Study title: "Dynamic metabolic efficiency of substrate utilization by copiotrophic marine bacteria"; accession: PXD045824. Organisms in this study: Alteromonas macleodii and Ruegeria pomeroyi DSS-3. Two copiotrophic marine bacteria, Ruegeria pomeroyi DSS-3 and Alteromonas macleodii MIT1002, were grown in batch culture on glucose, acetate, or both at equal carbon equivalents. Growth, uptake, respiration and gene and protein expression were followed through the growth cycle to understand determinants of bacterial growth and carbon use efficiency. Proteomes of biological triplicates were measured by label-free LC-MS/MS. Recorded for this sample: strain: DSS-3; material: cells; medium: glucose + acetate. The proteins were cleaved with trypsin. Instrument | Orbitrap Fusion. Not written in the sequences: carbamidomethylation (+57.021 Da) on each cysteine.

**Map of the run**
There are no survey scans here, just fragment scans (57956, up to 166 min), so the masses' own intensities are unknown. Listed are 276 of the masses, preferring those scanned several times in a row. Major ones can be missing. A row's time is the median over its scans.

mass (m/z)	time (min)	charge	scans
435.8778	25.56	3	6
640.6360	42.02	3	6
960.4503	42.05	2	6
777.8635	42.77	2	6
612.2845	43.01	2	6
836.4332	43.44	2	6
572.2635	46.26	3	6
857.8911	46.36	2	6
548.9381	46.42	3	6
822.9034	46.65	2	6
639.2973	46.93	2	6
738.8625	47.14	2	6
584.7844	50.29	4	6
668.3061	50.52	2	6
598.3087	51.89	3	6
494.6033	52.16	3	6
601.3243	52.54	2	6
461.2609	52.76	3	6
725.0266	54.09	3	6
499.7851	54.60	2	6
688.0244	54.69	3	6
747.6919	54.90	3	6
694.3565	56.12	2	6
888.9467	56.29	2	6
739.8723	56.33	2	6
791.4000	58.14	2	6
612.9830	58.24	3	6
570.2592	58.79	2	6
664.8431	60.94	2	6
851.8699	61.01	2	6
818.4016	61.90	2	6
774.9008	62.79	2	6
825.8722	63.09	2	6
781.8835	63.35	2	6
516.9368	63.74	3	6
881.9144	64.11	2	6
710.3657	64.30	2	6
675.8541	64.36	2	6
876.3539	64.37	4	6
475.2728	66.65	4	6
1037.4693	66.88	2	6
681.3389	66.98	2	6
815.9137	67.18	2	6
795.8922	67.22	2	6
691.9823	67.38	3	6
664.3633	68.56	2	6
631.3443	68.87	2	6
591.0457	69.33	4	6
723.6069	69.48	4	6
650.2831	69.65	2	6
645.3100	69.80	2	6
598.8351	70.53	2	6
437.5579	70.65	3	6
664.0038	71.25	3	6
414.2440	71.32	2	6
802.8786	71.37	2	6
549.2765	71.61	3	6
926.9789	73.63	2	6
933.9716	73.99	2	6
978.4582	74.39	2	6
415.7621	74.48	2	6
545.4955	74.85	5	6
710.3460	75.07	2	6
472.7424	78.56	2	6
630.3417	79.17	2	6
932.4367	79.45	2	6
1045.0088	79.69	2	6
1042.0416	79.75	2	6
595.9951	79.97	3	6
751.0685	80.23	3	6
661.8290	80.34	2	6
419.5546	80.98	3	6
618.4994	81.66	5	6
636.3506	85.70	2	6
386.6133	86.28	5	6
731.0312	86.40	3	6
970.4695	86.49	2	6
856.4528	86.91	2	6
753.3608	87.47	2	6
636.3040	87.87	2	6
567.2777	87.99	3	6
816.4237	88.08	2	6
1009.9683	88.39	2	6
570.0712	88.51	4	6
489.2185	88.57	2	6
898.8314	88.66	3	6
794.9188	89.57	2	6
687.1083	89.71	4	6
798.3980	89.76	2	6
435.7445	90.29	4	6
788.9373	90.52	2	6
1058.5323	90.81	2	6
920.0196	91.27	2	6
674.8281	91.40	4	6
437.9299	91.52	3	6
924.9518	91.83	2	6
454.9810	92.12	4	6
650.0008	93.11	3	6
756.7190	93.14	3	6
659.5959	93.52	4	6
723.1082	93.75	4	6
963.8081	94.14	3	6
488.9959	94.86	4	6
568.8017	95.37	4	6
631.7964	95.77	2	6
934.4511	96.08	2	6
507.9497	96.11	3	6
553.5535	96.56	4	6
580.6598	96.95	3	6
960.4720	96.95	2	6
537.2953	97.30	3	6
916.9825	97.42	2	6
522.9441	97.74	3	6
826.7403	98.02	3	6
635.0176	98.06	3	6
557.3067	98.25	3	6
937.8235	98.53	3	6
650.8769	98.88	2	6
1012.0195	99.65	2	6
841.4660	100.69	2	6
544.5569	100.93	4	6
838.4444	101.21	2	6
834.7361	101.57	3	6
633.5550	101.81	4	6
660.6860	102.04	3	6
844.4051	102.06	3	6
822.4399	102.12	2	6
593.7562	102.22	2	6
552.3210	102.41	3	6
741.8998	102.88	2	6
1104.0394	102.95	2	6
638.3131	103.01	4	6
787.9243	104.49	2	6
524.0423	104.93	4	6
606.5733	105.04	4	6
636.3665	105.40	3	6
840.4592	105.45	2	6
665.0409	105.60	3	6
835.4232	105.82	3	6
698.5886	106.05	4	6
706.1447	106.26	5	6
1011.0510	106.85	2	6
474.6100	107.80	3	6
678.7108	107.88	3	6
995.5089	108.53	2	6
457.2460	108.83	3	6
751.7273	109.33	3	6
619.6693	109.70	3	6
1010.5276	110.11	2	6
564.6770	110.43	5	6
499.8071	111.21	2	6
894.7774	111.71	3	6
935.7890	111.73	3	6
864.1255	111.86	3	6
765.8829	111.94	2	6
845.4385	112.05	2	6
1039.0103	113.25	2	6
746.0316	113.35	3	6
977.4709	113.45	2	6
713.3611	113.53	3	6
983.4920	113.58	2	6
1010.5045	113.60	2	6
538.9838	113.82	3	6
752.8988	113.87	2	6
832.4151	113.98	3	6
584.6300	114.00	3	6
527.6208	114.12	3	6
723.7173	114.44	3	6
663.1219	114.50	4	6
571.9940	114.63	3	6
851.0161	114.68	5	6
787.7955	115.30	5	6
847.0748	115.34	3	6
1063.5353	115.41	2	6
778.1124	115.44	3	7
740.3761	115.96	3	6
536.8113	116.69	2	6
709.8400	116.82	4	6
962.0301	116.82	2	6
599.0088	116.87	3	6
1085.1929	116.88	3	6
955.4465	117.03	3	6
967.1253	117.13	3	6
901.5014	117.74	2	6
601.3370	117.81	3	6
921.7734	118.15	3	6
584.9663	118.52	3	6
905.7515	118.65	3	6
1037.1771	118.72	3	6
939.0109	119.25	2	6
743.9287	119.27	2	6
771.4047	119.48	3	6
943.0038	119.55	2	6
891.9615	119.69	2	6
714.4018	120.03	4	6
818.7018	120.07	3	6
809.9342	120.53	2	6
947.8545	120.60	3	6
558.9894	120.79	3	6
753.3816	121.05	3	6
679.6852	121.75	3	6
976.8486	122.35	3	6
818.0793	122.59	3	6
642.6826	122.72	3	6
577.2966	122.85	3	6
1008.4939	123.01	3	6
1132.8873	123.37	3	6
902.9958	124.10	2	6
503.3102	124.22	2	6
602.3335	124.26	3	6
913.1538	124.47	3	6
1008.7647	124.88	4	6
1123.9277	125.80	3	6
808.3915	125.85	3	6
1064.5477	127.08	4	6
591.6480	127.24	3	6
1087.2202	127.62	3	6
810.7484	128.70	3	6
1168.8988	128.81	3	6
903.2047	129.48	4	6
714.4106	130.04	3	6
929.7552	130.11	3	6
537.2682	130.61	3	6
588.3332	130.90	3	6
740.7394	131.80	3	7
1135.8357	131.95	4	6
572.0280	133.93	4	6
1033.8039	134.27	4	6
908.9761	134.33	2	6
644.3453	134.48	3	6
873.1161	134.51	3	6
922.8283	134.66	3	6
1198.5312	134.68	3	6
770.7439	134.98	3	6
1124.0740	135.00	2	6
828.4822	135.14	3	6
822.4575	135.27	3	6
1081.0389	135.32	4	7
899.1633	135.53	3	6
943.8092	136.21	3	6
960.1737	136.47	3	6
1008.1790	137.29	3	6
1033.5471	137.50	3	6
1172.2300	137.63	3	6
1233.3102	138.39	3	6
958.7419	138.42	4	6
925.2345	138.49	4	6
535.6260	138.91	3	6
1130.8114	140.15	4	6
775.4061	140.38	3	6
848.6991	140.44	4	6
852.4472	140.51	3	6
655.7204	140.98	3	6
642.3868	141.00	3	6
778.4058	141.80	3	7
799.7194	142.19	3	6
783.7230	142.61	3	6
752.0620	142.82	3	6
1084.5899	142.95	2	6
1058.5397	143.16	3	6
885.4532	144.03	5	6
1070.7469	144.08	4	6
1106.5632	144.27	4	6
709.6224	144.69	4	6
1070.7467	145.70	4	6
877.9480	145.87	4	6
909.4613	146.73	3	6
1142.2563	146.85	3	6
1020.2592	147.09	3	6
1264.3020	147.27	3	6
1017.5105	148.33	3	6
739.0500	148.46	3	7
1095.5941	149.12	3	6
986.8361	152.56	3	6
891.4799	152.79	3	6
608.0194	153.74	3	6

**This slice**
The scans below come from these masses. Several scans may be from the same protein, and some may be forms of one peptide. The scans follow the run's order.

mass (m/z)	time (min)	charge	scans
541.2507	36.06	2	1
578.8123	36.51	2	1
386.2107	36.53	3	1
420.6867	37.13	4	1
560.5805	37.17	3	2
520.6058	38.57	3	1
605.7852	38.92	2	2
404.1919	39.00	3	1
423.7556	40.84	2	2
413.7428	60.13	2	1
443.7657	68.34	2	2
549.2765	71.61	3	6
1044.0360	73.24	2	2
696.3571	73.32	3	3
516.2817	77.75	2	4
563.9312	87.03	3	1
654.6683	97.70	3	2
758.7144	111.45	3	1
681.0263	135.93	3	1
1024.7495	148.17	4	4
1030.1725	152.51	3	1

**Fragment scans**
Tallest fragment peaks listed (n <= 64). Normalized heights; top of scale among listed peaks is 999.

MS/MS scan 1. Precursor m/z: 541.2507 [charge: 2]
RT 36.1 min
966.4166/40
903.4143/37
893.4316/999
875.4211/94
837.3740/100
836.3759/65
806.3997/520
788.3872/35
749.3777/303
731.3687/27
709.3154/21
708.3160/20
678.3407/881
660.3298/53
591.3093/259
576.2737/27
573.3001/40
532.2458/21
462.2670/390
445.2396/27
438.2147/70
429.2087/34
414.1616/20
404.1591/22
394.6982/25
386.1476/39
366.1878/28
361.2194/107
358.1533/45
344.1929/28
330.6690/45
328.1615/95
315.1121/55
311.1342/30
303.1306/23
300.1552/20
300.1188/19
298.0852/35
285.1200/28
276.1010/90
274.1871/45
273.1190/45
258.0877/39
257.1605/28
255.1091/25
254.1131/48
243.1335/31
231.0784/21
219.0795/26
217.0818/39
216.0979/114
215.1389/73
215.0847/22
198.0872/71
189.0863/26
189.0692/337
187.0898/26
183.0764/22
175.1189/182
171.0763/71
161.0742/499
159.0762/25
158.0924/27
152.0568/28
Assignments:
175.12 → y1
274.19 → y2
361.22 → y3
462.27 → y4
591.31 → y5
678.34 → y6
749.38 → y7
806.40 → y8
893.43 → y9
189.07 → b2
276.10 → b3
404.16 → b5
158.09 → y1-NH3
257.16 → y2-NH3
344.19 → y3-NH3
445.24 → y4-NH3
573.30 → y5-H2O
660.33 → y6-H2O
330.67 → y6-H2O 2+
731.37 → y7-H2O
366.19 → y7-H2O 2+
788.39 → y8-H2O
394.70 → y8-H2O 2+
875.42 → y9-H2O
438.21 → y9-H2O 2+
258.09 → b3-H2O
315.11 → b4-H2O
386.15 → b5-H2O
161.07 → a2
532.25 → p-H2O 2+
159.08 → internal AS
171.08 → internal TS-H2O
189.09 → internal TS
198.09 → internal SGA-H2O
216.10 → internal SGA
217.08 → internal SE
219.08 → internal MS
303.13 → internal SGAS
Top candidate: GMSGASETSVR (confidence 99%)
From: DnaJ domain protein (SPO2850, Q5LPJ8)

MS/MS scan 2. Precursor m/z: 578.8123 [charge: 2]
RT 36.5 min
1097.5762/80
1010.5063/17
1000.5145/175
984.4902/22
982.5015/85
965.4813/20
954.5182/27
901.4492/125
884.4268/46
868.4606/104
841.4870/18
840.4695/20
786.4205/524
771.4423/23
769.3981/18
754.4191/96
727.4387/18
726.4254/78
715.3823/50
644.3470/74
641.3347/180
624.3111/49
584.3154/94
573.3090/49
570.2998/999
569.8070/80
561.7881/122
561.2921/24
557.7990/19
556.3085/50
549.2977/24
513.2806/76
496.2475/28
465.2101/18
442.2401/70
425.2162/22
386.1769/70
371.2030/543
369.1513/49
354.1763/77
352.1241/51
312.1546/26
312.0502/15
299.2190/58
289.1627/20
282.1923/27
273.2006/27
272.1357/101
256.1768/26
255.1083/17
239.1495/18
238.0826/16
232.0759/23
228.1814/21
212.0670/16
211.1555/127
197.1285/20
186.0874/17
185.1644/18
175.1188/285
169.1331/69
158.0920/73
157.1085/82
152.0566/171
Assignments:
175.12 → y1
289.16 → y2
573.31 → y5
644.35 → y6
715.38 → y7
786.42 → y8
901.45 → y9
1000.51 → y10
256.18 → b2
371.20 → b3
442.24 → b4
513.28 → b5
584.32 → b6
641.33 → b7
754.42 → b8
868.46 → b9
982.50 → b10
157.11 → y1-H2O
158.09 → y1-NH3
272.14 → y2-NH3
386.18 → y3-NH3
769.40 → y8-NH3
884.43 → y9-NH3
239.15 → b2-NH3
354.18 → b3-NH3
425.22 → b4-NH3
496.25 → b5-NH3
624.31 → b7-NH3
965.48 → b10-NH3
228.18 → a2
726.43 → a8
840.47 → a9
569.81 → p-H2O 2+
570.30 → p-NH3 2+
Top candidate: RVDAAAGLNNR (confidence 99%)
From: Uncharacterized protein (SPO2297, Q5LR35)

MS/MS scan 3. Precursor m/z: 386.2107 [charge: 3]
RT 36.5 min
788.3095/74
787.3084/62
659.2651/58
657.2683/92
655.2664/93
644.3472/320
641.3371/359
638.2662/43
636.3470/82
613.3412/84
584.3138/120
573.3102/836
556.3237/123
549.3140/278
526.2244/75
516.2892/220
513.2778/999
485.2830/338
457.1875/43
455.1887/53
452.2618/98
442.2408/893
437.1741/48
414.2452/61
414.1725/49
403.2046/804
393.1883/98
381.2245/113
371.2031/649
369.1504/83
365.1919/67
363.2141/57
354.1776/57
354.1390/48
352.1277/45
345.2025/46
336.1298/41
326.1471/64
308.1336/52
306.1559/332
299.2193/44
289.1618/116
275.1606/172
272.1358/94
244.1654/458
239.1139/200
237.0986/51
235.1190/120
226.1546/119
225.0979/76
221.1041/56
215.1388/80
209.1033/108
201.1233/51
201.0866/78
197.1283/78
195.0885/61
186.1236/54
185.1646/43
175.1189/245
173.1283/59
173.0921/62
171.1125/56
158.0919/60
The same neutral mass as scan 2, in a different charge state and at about the same time. The peaks in common include scan 2's b4, b5, b6, b7, y1, y2, y5 and y6.
Assignments:
175.12 → y1
289.16 → y2
403.20 → y3
516.29 → y4
573.31 → y5
644.35 → y6
371.20 → b3
442.24 → b4
513.28 → b5
584.31 → b6
641.34 → b7
158.09 → y1-NH3
272.14 → y2-NH3
354.18 → b3-NH3
414.25 → a4
485.28 → a5
556.32 → a6
613.34 → a7
171.11 → internal GL
Top candidate: RVDAAAGLNNR (confidence 99%)
From: Uncharacterized protein (SPO2297, Q5LR35)

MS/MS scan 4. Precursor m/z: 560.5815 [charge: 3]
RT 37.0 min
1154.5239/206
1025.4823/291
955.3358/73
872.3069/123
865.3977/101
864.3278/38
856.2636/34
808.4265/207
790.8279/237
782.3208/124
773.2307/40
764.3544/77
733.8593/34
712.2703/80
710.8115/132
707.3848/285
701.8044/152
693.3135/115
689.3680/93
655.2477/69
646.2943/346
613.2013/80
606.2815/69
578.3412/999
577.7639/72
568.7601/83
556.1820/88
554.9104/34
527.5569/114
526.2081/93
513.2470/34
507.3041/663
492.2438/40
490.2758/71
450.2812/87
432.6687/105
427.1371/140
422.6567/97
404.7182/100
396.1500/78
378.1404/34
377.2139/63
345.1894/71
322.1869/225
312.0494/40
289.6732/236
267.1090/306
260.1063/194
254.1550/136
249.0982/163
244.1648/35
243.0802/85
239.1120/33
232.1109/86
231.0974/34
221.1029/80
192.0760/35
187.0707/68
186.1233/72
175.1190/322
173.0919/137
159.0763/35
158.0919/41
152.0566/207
Assignments:
175.12 → y1
322.19 → y2
450.28 → y3
507.30 → y4
254.16 → y4 2+
578.34 → y5
289.67 → y5 2+
707.38 → y6
808.43 → y7
404.72 → y7 2+
1025.48 → y9
513.25 → y9 2+
1154.52 → y10
577.76 → y10 2+
646.29 → y11 2+
710.81 → y12 2+
790.83 → y13 2+
527.56 → y13 3+
260.11 → b2
526.21 → b4
655.25 → b5
712.27 → b6
872.31 → b7
158.09 → y1-NH3
490.28 → y4-NH3
689.37 → y6-H2O
345.19 → y6-H2O 2+
568.76 → y10-H2O 2+
701.80 → y12-H2O 2+
782.32 → y13-NH3 2+
955.34 → b8-H2O
232.11 → a2
554.91 → p-NH3 3+
159.08 → internal EG-CO
186.12 → internal GK
187.07 → internal EG
231.10 → internal TE
239.11 → internal EH-CO
249.10 → internal EH-H2O
267.11 → internal EH
378.14 → internal EHE-H2O
396.15 → internal EHE
427.14 → internal CEH
556.18 → internal CEHE
Top candidate: VCEHEGCTEAGKFR (confidence 99%)
From: DnaJ domain protein (SPO2850, Q5LPJ8)

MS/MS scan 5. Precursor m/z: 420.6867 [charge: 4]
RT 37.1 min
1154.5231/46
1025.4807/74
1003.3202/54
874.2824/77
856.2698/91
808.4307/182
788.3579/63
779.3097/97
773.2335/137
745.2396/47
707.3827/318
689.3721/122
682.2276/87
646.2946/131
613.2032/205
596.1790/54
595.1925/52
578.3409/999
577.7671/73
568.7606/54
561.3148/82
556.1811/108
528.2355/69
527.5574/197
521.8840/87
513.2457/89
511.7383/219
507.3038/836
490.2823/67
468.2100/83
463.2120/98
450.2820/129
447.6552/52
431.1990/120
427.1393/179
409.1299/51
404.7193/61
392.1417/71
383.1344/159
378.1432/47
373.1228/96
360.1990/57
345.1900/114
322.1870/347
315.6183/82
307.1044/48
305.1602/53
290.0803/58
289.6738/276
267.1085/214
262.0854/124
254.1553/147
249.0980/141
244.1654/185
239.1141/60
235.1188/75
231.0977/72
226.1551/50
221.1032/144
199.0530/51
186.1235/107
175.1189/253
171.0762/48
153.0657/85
Same neutral mass as scan 4, at another charge and at about the same time. The peaks in common include that scan's y7, y7 2+, y9, y9 2+, y10, y10 2+, y11 2+ and y13 3+.
Assignments:
175.12 → y1
322.19 → y2
450.28 → y3
507.30 → y4
254.16 → y4 2+
578.34 → y5
289.67 → y5 2+
707.38 → y6
808.43 → y7
404.72 → y7 2+
1025.48 → y9
513.25 → y9 2+
1154.52 → y10
577.77 → y10 2+
646.29 → y11 2+
431.20 → y11 3+
527.56 → y13 3+
305.16 → y2-NH3
490.28 → y4-NH3
561.31 → y5-NH3
689.37 → y6-H2O
345.19 → y6-H2O 2+
568.76 → y10-H2O 2+
186.12 → internal GK
231.10 → internal TE
239.11 → internal EH-CO
249.10 → internal EH-H2O
262.09 → internal CT
267.11 → internal EH
290.08 → internal CE
409.13 → internal CEH-H2O
427.14 → internal CEH
556.18 → internal CEHE
Top candidate: VCEHEGCTEAGKFR (confidence 99%)
From: DnaJ domain protein (SPO2850, Q5LPJ8)

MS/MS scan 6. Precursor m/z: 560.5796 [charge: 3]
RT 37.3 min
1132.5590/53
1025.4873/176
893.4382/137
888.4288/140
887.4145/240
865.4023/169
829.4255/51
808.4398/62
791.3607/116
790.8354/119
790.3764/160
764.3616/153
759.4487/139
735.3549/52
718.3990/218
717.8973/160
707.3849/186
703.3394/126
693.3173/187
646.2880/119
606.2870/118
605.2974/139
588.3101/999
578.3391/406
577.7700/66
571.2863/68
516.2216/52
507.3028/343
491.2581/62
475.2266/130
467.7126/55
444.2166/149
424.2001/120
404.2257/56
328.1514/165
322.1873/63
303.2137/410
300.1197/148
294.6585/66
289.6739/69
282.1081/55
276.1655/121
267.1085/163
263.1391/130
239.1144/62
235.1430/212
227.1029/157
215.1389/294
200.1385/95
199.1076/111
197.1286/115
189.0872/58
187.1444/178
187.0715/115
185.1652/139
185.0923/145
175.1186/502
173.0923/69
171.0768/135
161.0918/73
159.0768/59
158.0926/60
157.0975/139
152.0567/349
The same neutral mass as scan 5, in a different charge state and at about the same time. Recurring here: that scan's y4, y5, y5 2+, y6, y7, y9, y10 2+ and y11 2+.
Assignments:
175.12 → y1
322.19 → y2
507.30 → y4
578.34 → y5
289.67 → y5 2+
707.38 → y6
808.44 → y7
1025.49 → y9
577.77 → y10 2+
646.29 → y11 2+
790.84 → y13 2+
158.09 → y1-NH3
404.23 → internal AGKF
Top candidate: VCEHEGCTEAGKFR (confidence 99%)
From: DnaJ domain protein (SPO2850, Q5LPJ8)

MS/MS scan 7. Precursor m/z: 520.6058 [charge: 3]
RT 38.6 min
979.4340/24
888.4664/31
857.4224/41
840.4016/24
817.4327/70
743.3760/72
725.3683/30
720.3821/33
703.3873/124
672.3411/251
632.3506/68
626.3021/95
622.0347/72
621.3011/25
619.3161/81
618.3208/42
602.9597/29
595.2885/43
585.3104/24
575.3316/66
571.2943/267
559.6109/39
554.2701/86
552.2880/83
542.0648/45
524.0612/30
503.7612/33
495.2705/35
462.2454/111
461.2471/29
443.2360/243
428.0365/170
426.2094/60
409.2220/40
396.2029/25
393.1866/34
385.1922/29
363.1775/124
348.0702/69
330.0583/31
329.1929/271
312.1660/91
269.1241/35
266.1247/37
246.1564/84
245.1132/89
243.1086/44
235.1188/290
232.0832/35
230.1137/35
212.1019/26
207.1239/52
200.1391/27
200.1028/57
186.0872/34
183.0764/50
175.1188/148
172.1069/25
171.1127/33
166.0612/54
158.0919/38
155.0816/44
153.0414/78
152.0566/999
Assignments:
175.12 → y1
329.19 → y3
443.24 → y4
571.29 → y5
672.34 → y6
743.38 → y7
857.42 → y8
235.12 → b2
363.18 → b3
462.25 → b4
575.33 → b5
632.35 → b6
703.39 → b7
817.43 → b8
409.22 → b8 2+
888.47 → b9
158.09 → y1-NH3
312.17 → y3-NH3
426.21 → y4-NH3
554.27 → y5-NH3
725.37 → y7-H2O
840.40 → y8-NH3
207.12 → a2
155.08 → internal PG
171.11 → internal LG
186.09 → internal AN
212.10 → internal NP
230.11 → internal TQ
243.11 → internal QN
266.12 → internal HQ
269.12 → internal NPG
Top candidate: PHQVLGANATQNPGR (confidence 99%)
From: DnaJ domain protein (SPO2850, Q5LPJ8)

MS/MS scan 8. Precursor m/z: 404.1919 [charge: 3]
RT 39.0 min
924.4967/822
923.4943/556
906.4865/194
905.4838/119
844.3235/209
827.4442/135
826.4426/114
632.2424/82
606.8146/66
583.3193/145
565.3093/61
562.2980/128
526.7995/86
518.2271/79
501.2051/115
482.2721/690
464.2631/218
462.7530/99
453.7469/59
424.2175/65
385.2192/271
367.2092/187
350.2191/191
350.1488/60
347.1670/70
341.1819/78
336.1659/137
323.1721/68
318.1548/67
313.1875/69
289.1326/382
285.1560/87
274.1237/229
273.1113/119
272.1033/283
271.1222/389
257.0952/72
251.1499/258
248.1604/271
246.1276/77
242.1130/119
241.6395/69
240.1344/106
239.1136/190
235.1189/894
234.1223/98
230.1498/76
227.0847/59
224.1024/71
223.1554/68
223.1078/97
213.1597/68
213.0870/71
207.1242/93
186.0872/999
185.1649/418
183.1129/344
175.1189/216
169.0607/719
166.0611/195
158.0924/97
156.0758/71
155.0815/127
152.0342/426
Assignments:
175.12 → y1
347.17 → y3
518.23 → y5
213.16 → b2
350.22 → b3
562.30 → b5
158.09 → y1-NH3
501.21 → y5-NH3
632.24 → y6-NH3
844.32 → y8-NH3
185.16 → a2
Top candidate: VLHPDMNGGDR (confidence 90%)
From: DnaJ domain protein (SPO2850, Q5LPJ8)
Likely co-fragmented peptide: GQVLCKPGSVTPHTK, 4+, precursor 402.97. Ions: b2 186.09, y2 248.16, b3 285.16, y3 385.22, y4 482.27, y5 583.32, y8 826.44, y9 923.49

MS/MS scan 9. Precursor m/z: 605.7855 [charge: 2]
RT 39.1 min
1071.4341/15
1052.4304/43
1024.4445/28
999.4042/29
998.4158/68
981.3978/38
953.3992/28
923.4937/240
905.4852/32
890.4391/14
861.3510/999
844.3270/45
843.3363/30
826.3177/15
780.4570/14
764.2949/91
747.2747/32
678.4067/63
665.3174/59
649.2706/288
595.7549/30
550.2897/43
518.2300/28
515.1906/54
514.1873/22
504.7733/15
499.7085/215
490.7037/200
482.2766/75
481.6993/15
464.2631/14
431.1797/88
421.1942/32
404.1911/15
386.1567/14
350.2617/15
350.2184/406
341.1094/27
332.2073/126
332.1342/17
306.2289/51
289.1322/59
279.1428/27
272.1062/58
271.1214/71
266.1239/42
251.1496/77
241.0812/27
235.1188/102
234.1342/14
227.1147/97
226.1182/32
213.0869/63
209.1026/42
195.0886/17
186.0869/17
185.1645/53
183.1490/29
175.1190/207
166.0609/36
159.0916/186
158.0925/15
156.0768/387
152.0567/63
The same neutral mass as scan 8, at another charge and at about the same time. Shared peaks include that scan's b3, y1 and y5.
Assignments:
175.12 → y1
404.19 → y4
518.23 → y5
649.27 → y6
764.29 → y7
861.35 → y8
431.18 → y8 2+
998.42 → y9
499.71 → y9 2+
350.22 → b3
158.09 → y1-NH3
747.27 → y7-NH3
843.34 → y8-H2O
844.33 → y8-NH3
490.70 → y9-H2O 2+
332.21 → b3-H2O
185.16 → a2
213.09 → internal PD
235.12 → internal HP
251.15 → internal LH
515.19 → internal PDMNG
Top candidate: VLHPDMNGGDR (confidence 99%)
From: DnaJ domain protein (SPO2850, Q5LPJ8)

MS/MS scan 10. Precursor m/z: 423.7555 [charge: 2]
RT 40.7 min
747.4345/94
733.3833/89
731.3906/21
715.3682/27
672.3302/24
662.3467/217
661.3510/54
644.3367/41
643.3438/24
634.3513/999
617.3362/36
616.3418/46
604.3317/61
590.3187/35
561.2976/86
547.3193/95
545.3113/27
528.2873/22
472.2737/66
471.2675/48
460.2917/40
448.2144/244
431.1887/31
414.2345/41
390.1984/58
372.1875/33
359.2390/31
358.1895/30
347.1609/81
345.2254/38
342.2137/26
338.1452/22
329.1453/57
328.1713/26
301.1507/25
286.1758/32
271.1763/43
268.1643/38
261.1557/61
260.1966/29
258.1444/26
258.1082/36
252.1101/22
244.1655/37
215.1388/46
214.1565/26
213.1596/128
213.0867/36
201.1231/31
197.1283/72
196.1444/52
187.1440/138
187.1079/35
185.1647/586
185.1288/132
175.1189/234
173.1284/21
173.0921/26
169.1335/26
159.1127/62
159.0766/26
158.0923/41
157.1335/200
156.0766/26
Assignments:
175.12 → y1
359.24 → y3
460.29 → y4
547.32 → y5
634.35 → y6
747.43 → y7
213.16 → b2
158.09 → y1-NH3
271.18 → y2-NH3
342.21 → y3-NH3
616.34 → y6-H2O
185.16 → a2
157.13 → internal AI-CO
173.09 → internal TA
173.13 → internal IS-CO
185.13 → internal AI
201.12 → internal IS
268.16 → internal TAI-H2O
286.18 → internal TAI
Top candidate: VISSTAIR (confidence 99%)
From: Riboflavin biosynthesis protein (ribF, Q5LNP9)

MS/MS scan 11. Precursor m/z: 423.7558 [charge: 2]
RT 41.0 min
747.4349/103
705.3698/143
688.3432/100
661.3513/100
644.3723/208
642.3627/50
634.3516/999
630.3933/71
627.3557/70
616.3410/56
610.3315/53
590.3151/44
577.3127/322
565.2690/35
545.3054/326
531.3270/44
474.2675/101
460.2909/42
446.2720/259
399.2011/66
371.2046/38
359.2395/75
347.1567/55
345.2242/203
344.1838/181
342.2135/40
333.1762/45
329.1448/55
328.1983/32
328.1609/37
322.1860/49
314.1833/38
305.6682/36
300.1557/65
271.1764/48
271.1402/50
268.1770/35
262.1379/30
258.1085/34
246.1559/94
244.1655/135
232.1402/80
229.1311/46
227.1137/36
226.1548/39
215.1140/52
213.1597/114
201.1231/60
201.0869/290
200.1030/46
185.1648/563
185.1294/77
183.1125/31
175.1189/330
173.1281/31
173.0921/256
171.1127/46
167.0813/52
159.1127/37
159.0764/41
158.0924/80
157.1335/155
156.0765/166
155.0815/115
Same precursor as scan 10 and at about the same time. The peaks in common include scan 10's b2, y1, y3, y4, y6 and y7.
Assignments:
175.12 → y1
359.24 → y3
460.29 → y4
634.35 → y6
747.43 → y7
213.16 → b2
158.09 → y1-NH3
271.18 → y2-NH3
342.21 → y3-NH3
616.34 → y6-H2O
185.16 → a2
347.16 → internal SSTA
Top candidate: VISSTAIR (confidence 99%)
From: Riboflavin biosynthesis protein (ribF, Q5LNP9)

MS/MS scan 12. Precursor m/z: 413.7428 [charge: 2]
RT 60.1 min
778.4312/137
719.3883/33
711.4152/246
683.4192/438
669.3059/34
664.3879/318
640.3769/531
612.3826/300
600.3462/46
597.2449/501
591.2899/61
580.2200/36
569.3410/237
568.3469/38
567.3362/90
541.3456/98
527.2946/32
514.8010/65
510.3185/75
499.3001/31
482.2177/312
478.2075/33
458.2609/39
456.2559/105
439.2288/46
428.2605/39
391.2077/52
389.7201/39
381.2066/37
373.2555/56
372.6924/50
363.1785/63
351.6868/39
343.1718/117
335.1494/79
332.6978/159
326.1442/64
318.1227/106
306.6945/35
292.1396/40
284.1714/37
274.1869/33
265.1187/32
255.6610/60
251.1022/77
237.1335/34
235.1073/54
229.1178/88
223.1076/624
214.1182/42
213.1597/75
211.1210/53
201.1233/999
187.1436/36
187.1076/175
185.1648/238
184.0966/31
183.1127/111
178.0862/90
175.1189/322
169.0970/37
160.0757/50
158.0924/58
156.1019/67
Assignments:
187.11 → y2
343.17 → b3
456.26 → b4
569.34 → b5
640.38 → b6
711.42 → b7
169.10 → y2-H2O
211.12 → b2-NH3
326.14 → b3-NH3
439.23 → b4-NH3
428.26 → a4
541.35 → a5
612.38 → a6
683.42 → a7
Top candidate: ARDILAAP (confidence 99%)
From: Riboflavin biosynthesis protein (ribF, Q5LNP9)

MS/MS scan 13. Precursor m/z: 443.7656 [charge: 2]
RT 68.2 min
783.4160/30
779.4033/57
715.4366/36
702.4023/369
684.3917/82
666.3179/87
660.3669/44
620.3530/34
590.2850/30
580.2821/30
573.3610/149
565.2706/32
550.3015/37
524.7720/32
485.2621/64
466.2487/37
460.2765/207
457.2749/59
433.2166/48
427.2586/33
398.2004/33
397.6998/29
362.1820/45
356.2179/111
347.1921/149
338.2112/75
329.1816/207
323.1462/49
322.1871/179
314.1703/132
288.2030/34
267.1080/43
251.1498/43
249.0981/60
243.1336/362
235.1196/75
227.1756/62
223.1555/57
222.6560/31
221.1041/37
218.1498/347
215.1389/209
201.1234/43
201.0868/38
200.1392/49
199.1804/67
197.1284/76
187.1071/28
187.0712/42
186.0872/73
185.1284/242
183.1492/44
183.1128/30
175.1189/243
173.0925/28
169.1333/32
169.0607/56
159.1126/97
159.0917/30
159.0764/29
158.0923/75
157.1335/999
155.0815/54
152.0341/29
Assignments:
218.15 → y2
347.19 → y3
460.28 → y4
573.36 → y5
702.40 → y6
185.13 → b2
314.17 → b3
427.26 → b4
200.14 → y2-H2O
201.12 → y2-NH3
329.18 → y3-H2O
684.39 → y6-H2O
157.13 → a2
173.09 → internal EA-CO
199.18 → internal IL-CO
201.09 → internal EA
215.14 → internal IE-CO
227.18 → internal IL
243.13 → internal IE
356.22 → internal IEI
485.26 → internal EILE
Top candidate: AIEILEAK (confidence 99%)
From: DnaJ domain protein (SPO2850, Q5LPJ8)
Likely co-fragmented peptide: ANHLEPGAGHYGIFAGR, 4+, precursor 442.47. Ions: y1 175.12, b2 186.09, b3 323.15, b5 565.27, y6 620.35, y7 783.42

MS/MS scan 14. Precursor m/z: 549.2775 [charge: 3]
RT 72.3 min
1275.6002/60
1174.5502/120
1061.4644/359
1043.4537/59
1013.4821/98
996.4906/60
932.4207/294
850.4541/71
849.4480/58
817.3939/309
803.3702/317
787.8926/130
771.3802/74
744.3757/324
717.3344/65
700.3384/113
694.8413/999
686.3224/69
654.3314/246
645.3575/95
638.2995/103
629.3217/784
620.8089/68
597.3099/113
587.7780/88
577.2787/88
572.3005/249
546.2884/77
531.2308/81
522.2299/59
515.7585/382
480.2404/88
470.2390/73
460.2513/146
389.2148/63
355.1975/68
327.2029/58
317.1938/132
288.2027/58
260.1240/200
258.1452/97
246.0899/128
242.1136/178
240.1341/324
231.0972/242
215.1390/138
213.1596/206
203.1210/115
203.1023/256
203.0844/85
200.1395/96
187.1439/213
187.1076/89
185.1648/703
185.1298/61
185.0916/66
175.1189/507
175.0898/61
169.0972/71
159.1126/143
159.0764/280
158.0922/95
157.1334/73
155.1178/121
Assignments:
175.12 → y1
389.21 → y3
460.25 → y4
597.31 → y5
654.33 → y6
817.39 → y7
932.42 → y8
1061.46 → y9
531.23 → y9 2+
1174.55 → y10
587.78 → y10 2+
1275.60 → y11
638.30 → y11 2+
717.33 → y13 2+
213.16 → b2
158.09 → y1-NH3
1043.45 → y9-H2O
522.23 → y9-H2O 2+
185.16 → a2
242.11 → internal SAT-H2O
260.12 → internal SAT
Top candidate: IVSATLEDYGHAVDR (confidence 99%)
From: Uncharacterized protein (SPO2297, Q5LR35)
Likely co-fragmented peptide: ASVMNIARPEMEAAR, 3+, precursor 549.28. Ions: b2 159.08, b3 258.15, y3 317.19, y5 577.28, y7 803.37

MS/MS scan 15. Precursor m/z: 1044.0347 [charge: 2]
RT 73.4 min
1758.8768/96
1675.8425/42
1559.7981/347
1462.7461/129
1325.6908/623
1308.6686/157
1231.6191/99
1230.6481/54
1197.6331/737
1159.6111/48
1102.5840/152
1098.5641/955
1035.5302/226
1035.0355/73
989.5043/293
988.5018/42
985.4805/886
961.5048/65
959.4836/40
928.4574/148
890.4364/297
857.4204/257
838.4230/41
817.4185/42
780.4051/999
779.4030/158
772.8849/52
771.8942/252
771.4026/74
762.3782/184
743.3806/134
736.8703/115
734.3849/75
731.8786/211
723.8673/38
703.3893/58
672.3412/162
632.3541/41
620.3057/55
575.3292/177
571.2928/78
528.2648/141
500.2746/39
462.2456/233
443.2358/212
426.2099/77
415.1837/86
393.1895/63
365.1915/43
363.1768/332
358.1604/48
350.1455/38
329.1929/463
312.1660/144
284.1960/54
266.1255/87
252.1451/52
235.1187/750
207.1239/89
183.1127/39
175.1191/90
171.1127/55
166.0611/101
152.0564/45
Against scan 7, this peptide measures about 527.26 Da heavier. Recurring here: scan 7's y1, y3, y4, y5, y6, y7 and y8. Shifted by that mass: scan 7's b2 to 762.38 (b7 here), b3 to 890.44 (b8 here), b4 to 989.50 (b9 here), b5 to 1102.58 (b10 here), b6 to 1159.61 (b11 here).
Assignments:
175.12 → y1
329.19 → y3
443.24 → y4
571.29 → y5
672.34 → y6
743.38 → y7
857.42 → y8
928.46 → y9
985.48 → y10
1098.56 → y11
1197.63 → y12
1325.69 → y13
1462.75 → y14
731.88 → y14 2+
1559.80 → y15
780.41 → y15 2+
171.11 → b2
284.20 → b3
528.26 → b5
762.38 → b7
890.44 → b8
989.50 → b9
1102.58 → b10
1159.61 → b11
1230.65 → b12
1758.88 → b17
312.17 → y3-NH3
426.21 → y4-NH3
1308.67 → y13-NH3
771.40 → y15-H2O 2+
771.89 → y15-NH3 2+
500.27 → a5
734.38 → a7
961.50 → a9
1035.04 → p-H2O 2+
1035.53 → p-NH3 2+
207.12 → internal PH-CO
235.12 → internal PH
266.13 → internal HQ
350.15 → internal DPH
358.16 → internal IED
363.18 → internal PHQ
365.19 → internal HQV
415.18 → internal GIED
462.25 → internal PHQV
575.33 → internal PHQVL
632.35 → internal PHQVLG
Top candidate: LGIEDPHQVLGANATQNPGR (confidence 99%)
From: DnaJ domain protein (SPO2850, Q5LPJ8)

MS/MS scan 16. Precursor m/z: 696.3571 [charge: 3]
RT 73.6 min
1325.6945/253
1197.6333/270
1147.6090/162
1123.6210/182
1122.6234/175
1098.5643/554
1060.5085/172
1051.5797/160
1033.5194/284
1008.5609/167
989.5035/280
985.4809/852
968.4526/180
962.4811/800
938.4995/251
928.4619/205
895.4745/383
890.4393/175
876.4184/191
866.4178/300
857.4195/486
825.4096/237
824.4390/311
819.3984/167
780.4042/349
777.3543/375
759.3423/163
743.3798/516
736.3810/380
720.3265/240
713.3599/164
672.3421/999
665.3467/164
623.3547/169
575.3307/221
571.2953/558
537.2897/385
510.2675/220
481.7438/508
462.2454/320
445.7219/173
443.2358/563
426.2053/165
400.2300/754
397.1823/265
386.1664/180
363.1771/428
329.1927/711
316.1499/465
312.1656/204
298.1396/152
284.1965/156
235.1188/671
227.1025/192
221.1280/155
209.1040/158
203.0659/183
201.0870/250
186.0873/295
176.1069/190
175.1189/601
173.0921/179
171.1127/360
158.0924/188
The same neutral mass as scan 15, at another charge and at about the same time. The peaks in common include that scan's y7, y8, y9, y10, y11, y12, y13 and y15 2+.
Assignments:
175.12 → y1
329.19 → y3
443.24 → y4
571.30 → y5
672.34 → y6
743.38 → y7
857.42 → y8
928.46 → y9
985.48 → y10
1098.56 → y11
1197.63 → y12
1325.69 → y13
780.40 → y15 2+
171.11 → b2
284.20 → b3
890.44 → b8
445.72 → b8 2+
989.50 → b9
158.09 → y1-NH3
312.17 → y3-NH3
426.21 → y4-NH3
968.45 → y10-NH3
173.09 → internal AT
186.09 → internal AN
235.12 → internal PH
363.18 → internal PHQ
397.18 → internal QNPG
462.25 → internal PHQV
575.33 → internal PHQVL
Top candidate: LGIEDPHQVLGANATQNPGR (confidence 99%)
From: DnaJ domain protein (SPO2850, Q5LPJ8)
Likely co-fragmented peptide: SDLISTHALLAPEAQHPQR, 3+, precursor 695.37. Ions: b2 203.07, b3 316.15, y3 400.23, y4 537.29, y5 665.35, y6 736.38, b8 825.41, b9 938.50, y8 962.48, y9 1033.52, b10 1051.58

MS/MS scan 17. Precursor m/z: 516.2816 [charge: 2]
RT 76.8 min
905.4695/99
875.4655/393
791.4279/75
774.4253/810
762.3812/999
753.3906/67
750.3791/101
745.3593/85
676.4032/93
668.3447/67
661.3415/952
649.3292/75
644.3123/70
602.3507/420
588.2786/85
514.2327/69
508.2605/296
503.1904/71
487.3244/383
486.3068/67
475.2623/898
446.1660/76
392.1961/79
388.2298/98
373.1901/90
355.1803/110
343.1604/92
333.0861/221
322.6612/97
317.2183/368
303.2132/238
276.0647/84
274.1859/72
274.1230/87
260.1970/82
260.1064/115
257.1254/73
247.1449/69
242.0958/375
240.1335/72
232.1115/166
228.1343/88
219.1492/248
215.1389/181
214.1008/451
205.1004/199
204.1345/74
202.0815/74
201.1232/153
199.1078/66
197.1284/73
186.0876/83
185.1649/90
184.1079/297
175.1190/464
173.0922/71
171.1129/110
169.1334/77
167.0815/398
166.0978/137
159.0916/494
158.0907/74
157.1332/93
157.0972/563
Assignments:
260.20 → y2
317.22 → y3
487.32 → y5
602.35 → y6
762.38 → y7
875.47 → y8
157.10 → b2
745.36 → y7-NH3
228.13 → internal GLG
333.09 → internal CDG
343.16 → internal DGLG
373.19 → internal VIC
Top candidate: GVICDGLGLK (confidence 99%)
From: Riboflavin biosynthesis protein (ribF, Q5LNP9)

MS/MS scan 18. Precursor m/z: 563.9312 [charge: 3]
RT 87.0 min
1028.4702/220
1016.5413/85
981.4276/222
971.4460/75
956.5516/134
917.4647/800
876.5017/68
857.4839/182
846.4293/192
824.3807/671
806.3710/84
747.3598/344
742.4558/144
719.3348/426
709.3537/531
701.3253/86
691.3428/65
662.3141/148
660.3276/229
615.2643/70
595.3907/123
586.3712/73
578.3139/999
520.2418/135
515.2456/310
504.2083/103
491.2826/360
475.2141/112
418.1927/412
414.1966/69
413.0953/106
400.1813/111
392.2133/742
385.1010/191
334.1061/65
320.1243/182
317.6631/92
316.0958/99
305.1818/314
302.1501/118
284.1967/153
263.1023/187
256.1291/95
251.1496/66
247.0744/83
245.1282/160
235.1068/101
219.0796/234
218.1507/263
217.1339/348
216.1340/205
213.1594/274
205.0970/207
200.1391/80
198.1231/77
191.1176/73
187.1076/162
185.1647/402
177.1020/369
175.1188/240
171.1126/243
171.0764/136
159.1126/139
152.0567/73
Assignments:
218.15 → y2
305.18 → y3
392.21 → y4
491.28 → y5
578.31 → y6
709.35 → y7
824.38 → y8
971.45 → y9
1028.47 → y10
216.13 → b2
418.19 → b4
515.25 → b5
662.31 → b6
719.33 → b7
981.43 → b9
200.14 → y2-H2O
691.34 → y7-H2O
806.37 → y8-H2O
198.12 → b2-H2O
400.18 → b4-H2O
701.33 → b7-H2O
159.11 → internal SV-CO
177.10 → internal FG-CO
187.11 → internal SV
205.10 → internal FG
217.13 → internal PF-CO
219.08 → internal MS
235.11 → internal FD-CO
245.13 → internal PF
247.07 → internal DM
263.10 → internal FD
302.15 → internal PFG
316.10 → internal DMS-H2O
320.12 → internal GFD
334.11 → internal DMS
Top candidate: SKSDPFGFDMSVSSAK (confidence 99%)
From: DnaJ domain protein (SPO2850, Q5LPJ8)

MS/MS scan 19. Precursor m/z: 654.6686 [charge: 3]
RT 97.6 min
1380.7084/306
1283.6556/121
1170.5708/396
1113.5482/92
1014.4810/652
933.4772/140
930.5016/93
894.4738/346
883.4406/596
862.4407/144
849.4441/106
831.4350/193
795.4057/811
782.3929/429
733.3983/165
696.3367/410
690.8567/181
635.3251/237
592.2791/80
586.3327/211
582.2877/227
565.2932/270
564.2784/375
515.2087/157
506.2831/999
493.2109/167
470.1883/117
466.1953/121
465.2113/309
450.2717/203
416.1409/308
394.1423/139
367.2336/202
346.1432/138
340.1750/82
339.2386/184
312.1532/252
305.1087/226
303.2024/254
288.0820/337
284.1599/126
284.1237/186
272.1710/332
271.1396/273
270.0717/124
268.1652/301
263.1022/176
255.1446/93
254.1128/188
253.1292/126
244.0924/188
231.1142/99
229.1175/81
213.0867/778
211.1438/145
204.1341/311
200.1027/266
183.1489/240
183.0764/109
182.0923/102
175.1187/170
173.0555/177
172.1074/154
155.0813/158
Assignments:
175.12 → y1
272.17 → y2
506.28 → y4
635.33 → y5
782.39 → y6
883.44 → y7
1014.48 → y8
1113.55 → y9
1170.57 → y10
1283.66 → y11
1380.71 → y12
690.86 → y12 2+
200.10 → b2
271.14 → b3
582.29 → b6
849.44 → b9
255.14 → y2-NH3
182.09 → b2-H2O
183.08 → b2-NH3
253.13 → b3-H2O
254.11 → b3-NH3
465.21 → b5-H2O
466.20 → b5-NH3
564.28 → b6-H2O
831.44 → b9-H2O
930.50 → b10-H2O
172.11 → a2
183.15 → internal PL-CO
211.14 → internal PL
213.09 → internal PD
231.11 → internal VM
268.17 → internal PLG
284.12 → internal APD
312.15 → internal PDV
367.23 → internal VPLG
Top candidate: QAAPDVPLGVMTFEPHPR (confidence 99%)
From: Riboflavin biosynthesis protein (ribF, Q5LNP9)

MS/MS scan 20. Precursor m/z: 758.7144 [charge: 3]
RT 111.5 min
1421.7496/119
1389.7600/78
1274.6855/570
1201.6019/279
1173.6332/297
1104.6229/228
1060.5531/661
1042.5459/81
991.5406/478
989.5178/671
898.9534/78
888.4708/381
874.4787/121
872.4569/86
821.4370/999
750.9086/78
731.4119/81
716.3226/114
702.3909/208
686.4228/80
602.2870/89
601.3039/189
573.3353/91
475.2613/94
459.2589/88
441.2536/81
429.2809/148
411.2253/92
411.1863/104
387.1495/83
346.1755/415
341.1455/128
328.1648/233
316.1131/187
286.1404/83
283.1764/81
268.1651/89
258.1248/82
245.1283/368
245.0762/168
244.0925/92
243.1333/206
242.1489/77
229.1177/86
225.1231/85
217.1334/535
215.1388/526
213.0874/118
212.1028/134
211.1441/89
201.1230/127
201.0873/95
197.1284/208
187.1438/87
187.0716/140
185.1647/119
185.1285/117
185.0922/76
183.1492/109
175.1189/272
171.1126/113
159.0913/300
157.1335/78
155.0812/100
Assignments:
429.28 → y4
573.34 → y6
686.42 → y7
888.47 → y9
989.52 → y10
1201.60 → y12
212.10 → b2
341.15 → b3
601.30 → b5
716.32 → b6
Top candidate: NPELFDPLFPDTSDIGSPGKK (confidence 99%)
From: PAS domain-containing protein (SPO3868, Q5LLQ4)

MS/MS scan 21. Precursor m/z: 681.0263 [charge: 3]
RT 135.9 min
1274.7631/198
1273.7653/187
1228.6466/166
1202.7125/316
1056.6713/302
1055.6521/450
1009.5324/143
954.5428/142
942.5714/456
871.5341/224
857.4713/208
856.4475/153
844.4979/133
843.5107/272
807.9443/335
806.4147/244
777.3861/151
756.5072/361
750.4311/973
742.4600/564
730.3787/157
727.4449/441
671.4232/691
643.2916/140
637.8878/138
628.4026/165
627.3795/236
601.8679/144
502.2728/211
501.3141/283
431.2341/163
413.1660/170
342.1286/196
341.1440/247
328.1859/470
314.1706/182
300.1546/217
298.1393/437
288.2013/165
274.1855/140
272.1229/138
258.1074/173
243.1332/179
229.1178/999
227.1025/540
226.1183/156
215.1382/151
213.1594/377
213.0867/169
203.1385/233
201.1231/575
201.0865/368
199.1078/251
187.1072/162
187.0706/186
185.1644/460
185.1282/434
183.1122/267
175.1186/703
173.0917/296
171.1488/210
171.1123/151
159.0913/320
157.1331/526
Assignments: nothing assigned
Top candidate: unknown
A peptide near this m/z would explain some peaks: LDVVDPEAFLADKLNLLR, 3+, precursor 681.05. Ions: y1 175.12, b2 229.12, y2 288.20, b3 328.19, y6 756.51, y7 871.53, y8 942.57, y9 1055.65, y11 1273.77

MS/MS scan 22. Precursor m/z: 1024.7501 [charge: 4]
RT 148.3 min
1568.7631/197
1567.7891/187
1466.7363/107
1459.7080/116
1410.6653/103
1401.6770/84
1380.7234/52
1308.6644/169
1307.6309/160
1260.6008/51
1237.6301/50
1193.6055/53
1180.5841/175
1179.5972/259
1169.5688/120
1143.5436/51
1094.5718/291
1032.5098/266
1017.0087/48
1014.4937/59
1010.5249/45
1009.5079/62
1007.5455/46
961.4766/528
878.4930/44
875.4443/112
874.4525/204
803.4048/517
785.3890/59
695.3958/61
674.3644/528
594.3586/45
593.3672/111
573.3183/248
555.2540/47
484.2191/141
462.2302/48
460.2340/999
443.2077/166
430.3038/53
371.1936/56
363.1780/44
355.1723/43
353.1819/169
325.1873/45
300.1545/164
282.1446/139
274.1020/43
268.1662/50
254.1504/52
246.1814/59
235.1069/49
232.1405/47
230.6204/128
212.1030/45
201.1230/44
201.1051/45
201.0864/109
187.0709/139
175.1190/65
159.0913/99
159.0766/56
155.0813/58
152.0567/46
Assignments: nothing assigned
Top candidate: not identified

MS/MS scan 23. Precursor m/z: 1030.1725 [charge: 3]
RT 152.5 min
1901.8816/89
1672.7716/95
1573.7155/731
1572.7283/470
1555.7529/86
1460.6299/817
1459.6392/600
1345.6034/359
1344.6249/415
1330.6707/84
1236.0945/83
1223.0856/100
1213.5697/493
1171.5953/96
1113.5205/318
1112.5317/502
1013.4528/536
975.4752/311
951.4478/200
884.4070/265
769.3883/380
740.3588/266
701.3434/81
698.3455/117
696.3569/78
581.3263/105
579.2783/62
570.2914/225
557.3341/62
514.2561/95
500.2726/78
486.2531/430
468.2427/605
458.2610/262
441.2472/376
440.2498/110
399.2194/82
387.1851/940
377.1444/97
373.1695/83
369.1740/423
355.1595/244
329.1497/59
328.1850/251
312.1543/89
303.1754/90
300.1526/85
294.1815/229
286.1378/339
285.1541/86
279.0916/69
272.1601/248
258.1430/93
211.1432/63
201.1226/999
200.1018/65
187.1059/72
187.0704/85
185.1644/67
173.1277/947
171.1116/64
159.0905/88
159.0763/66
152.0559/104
Assignments: nothing assigned
Top candidate: no confident match
A peptide near this m/z would explain some peaks: SIADVLDMTVEDAQEFFK, 2+, precursor 1029.49. Ions: b2 201.12, b3 272.16, y2 294.18, b4 387.19, y3 441.25, b5 486.25, y4 570.29, y6 769.39, y8 1013.45, y9 1112.53, y10 1213.57, y12 1459.64, y13 1572.73

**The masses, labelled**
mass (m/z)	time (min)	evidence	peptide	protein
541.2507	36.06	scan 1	GMSGASETSVR	DnaJ domain protein (Q5LPJ8)
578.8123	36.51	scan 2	RVDAAAGLNNR	Uncharacterized protein (Q5LR35)
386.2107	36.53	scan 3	RVDAAAGLNNR	Uncharacterized protein (Q5LR35)
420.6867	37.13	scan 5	VCEHEGCTEAGKFR	DnaJ domain protein (Q5LPJ8)
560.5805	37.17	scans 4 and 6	VCEHEGCTEAGKFR	DnaJ domain protein (Q5LPJ8)
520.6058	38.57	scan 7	PHQVLGANATQNPGR	DnaJ domain protein (Q5LPJ8)
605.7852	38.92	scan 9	VLHPDMNGGDR	DnaJ domain protein (Q5LPJ8)
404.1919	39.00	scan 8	VLHPDMNGGDR	DnaJ domain protein (Q5LPJ8)
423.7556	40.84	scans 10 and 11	VISSTAIR	ribF
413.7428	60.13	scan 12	ARDILAAP	ribF
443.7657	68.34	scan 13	AIEILEAK	DnaJ domain protein (Q5LPJ8)
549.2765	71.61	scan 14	IVSATLEDYGHAVDR	Uncharacterized protein (Q5LR35)
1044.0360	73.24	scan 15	LGIEDPHQVLGANATQNPGR	DnaJ domain protein (Q5LPJ8)
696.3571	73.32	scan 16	LGIEDPHQVLGANATQNPGR	DnaJ domain protein (Q5LPJ8)
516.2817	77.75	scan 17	GVICDGLGLK	ribF
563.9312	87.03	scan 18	SKSDPFGFDMSVSSAK	DnaJ domain protein (Q5LPJ8)
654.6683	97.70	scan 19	QAAPDVPLGVMTFEPHPR	ribF
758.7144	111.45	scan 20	NPELFDPLFPDTSDIGSPGKK	PAS domain-containing protein (Q5LLQ4)
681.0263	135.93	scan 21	unknown	-
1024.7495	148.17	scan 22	unknown	-
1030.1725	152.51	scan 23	unknown	-

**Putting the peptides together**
- Scans 1, 4, 5, 6, 7, 8, 9, 13, 15, 16 and 18: 7 peptides of DnaJ domain protein (SPO2850, Q5LPJ8). These scans cover residues 2-17, 26-50, 115-134, 148-155 and 173-183 of its 206 residues.
- Scans 2, 3 and 14: 2 peptides of Uncharacterized protein (SPO2297, Q5LR35). These scans cover residues 32-46 and 80-90 of its 308 residues.
- Scans 10, 11, 12, 17 and 19: 4 peptides of Riboflavin biosynthesis protein (ribF, Q5LNP9). These scans cover residues 40-57, 107-116, 160-167 and 303-310 of its 310 residues.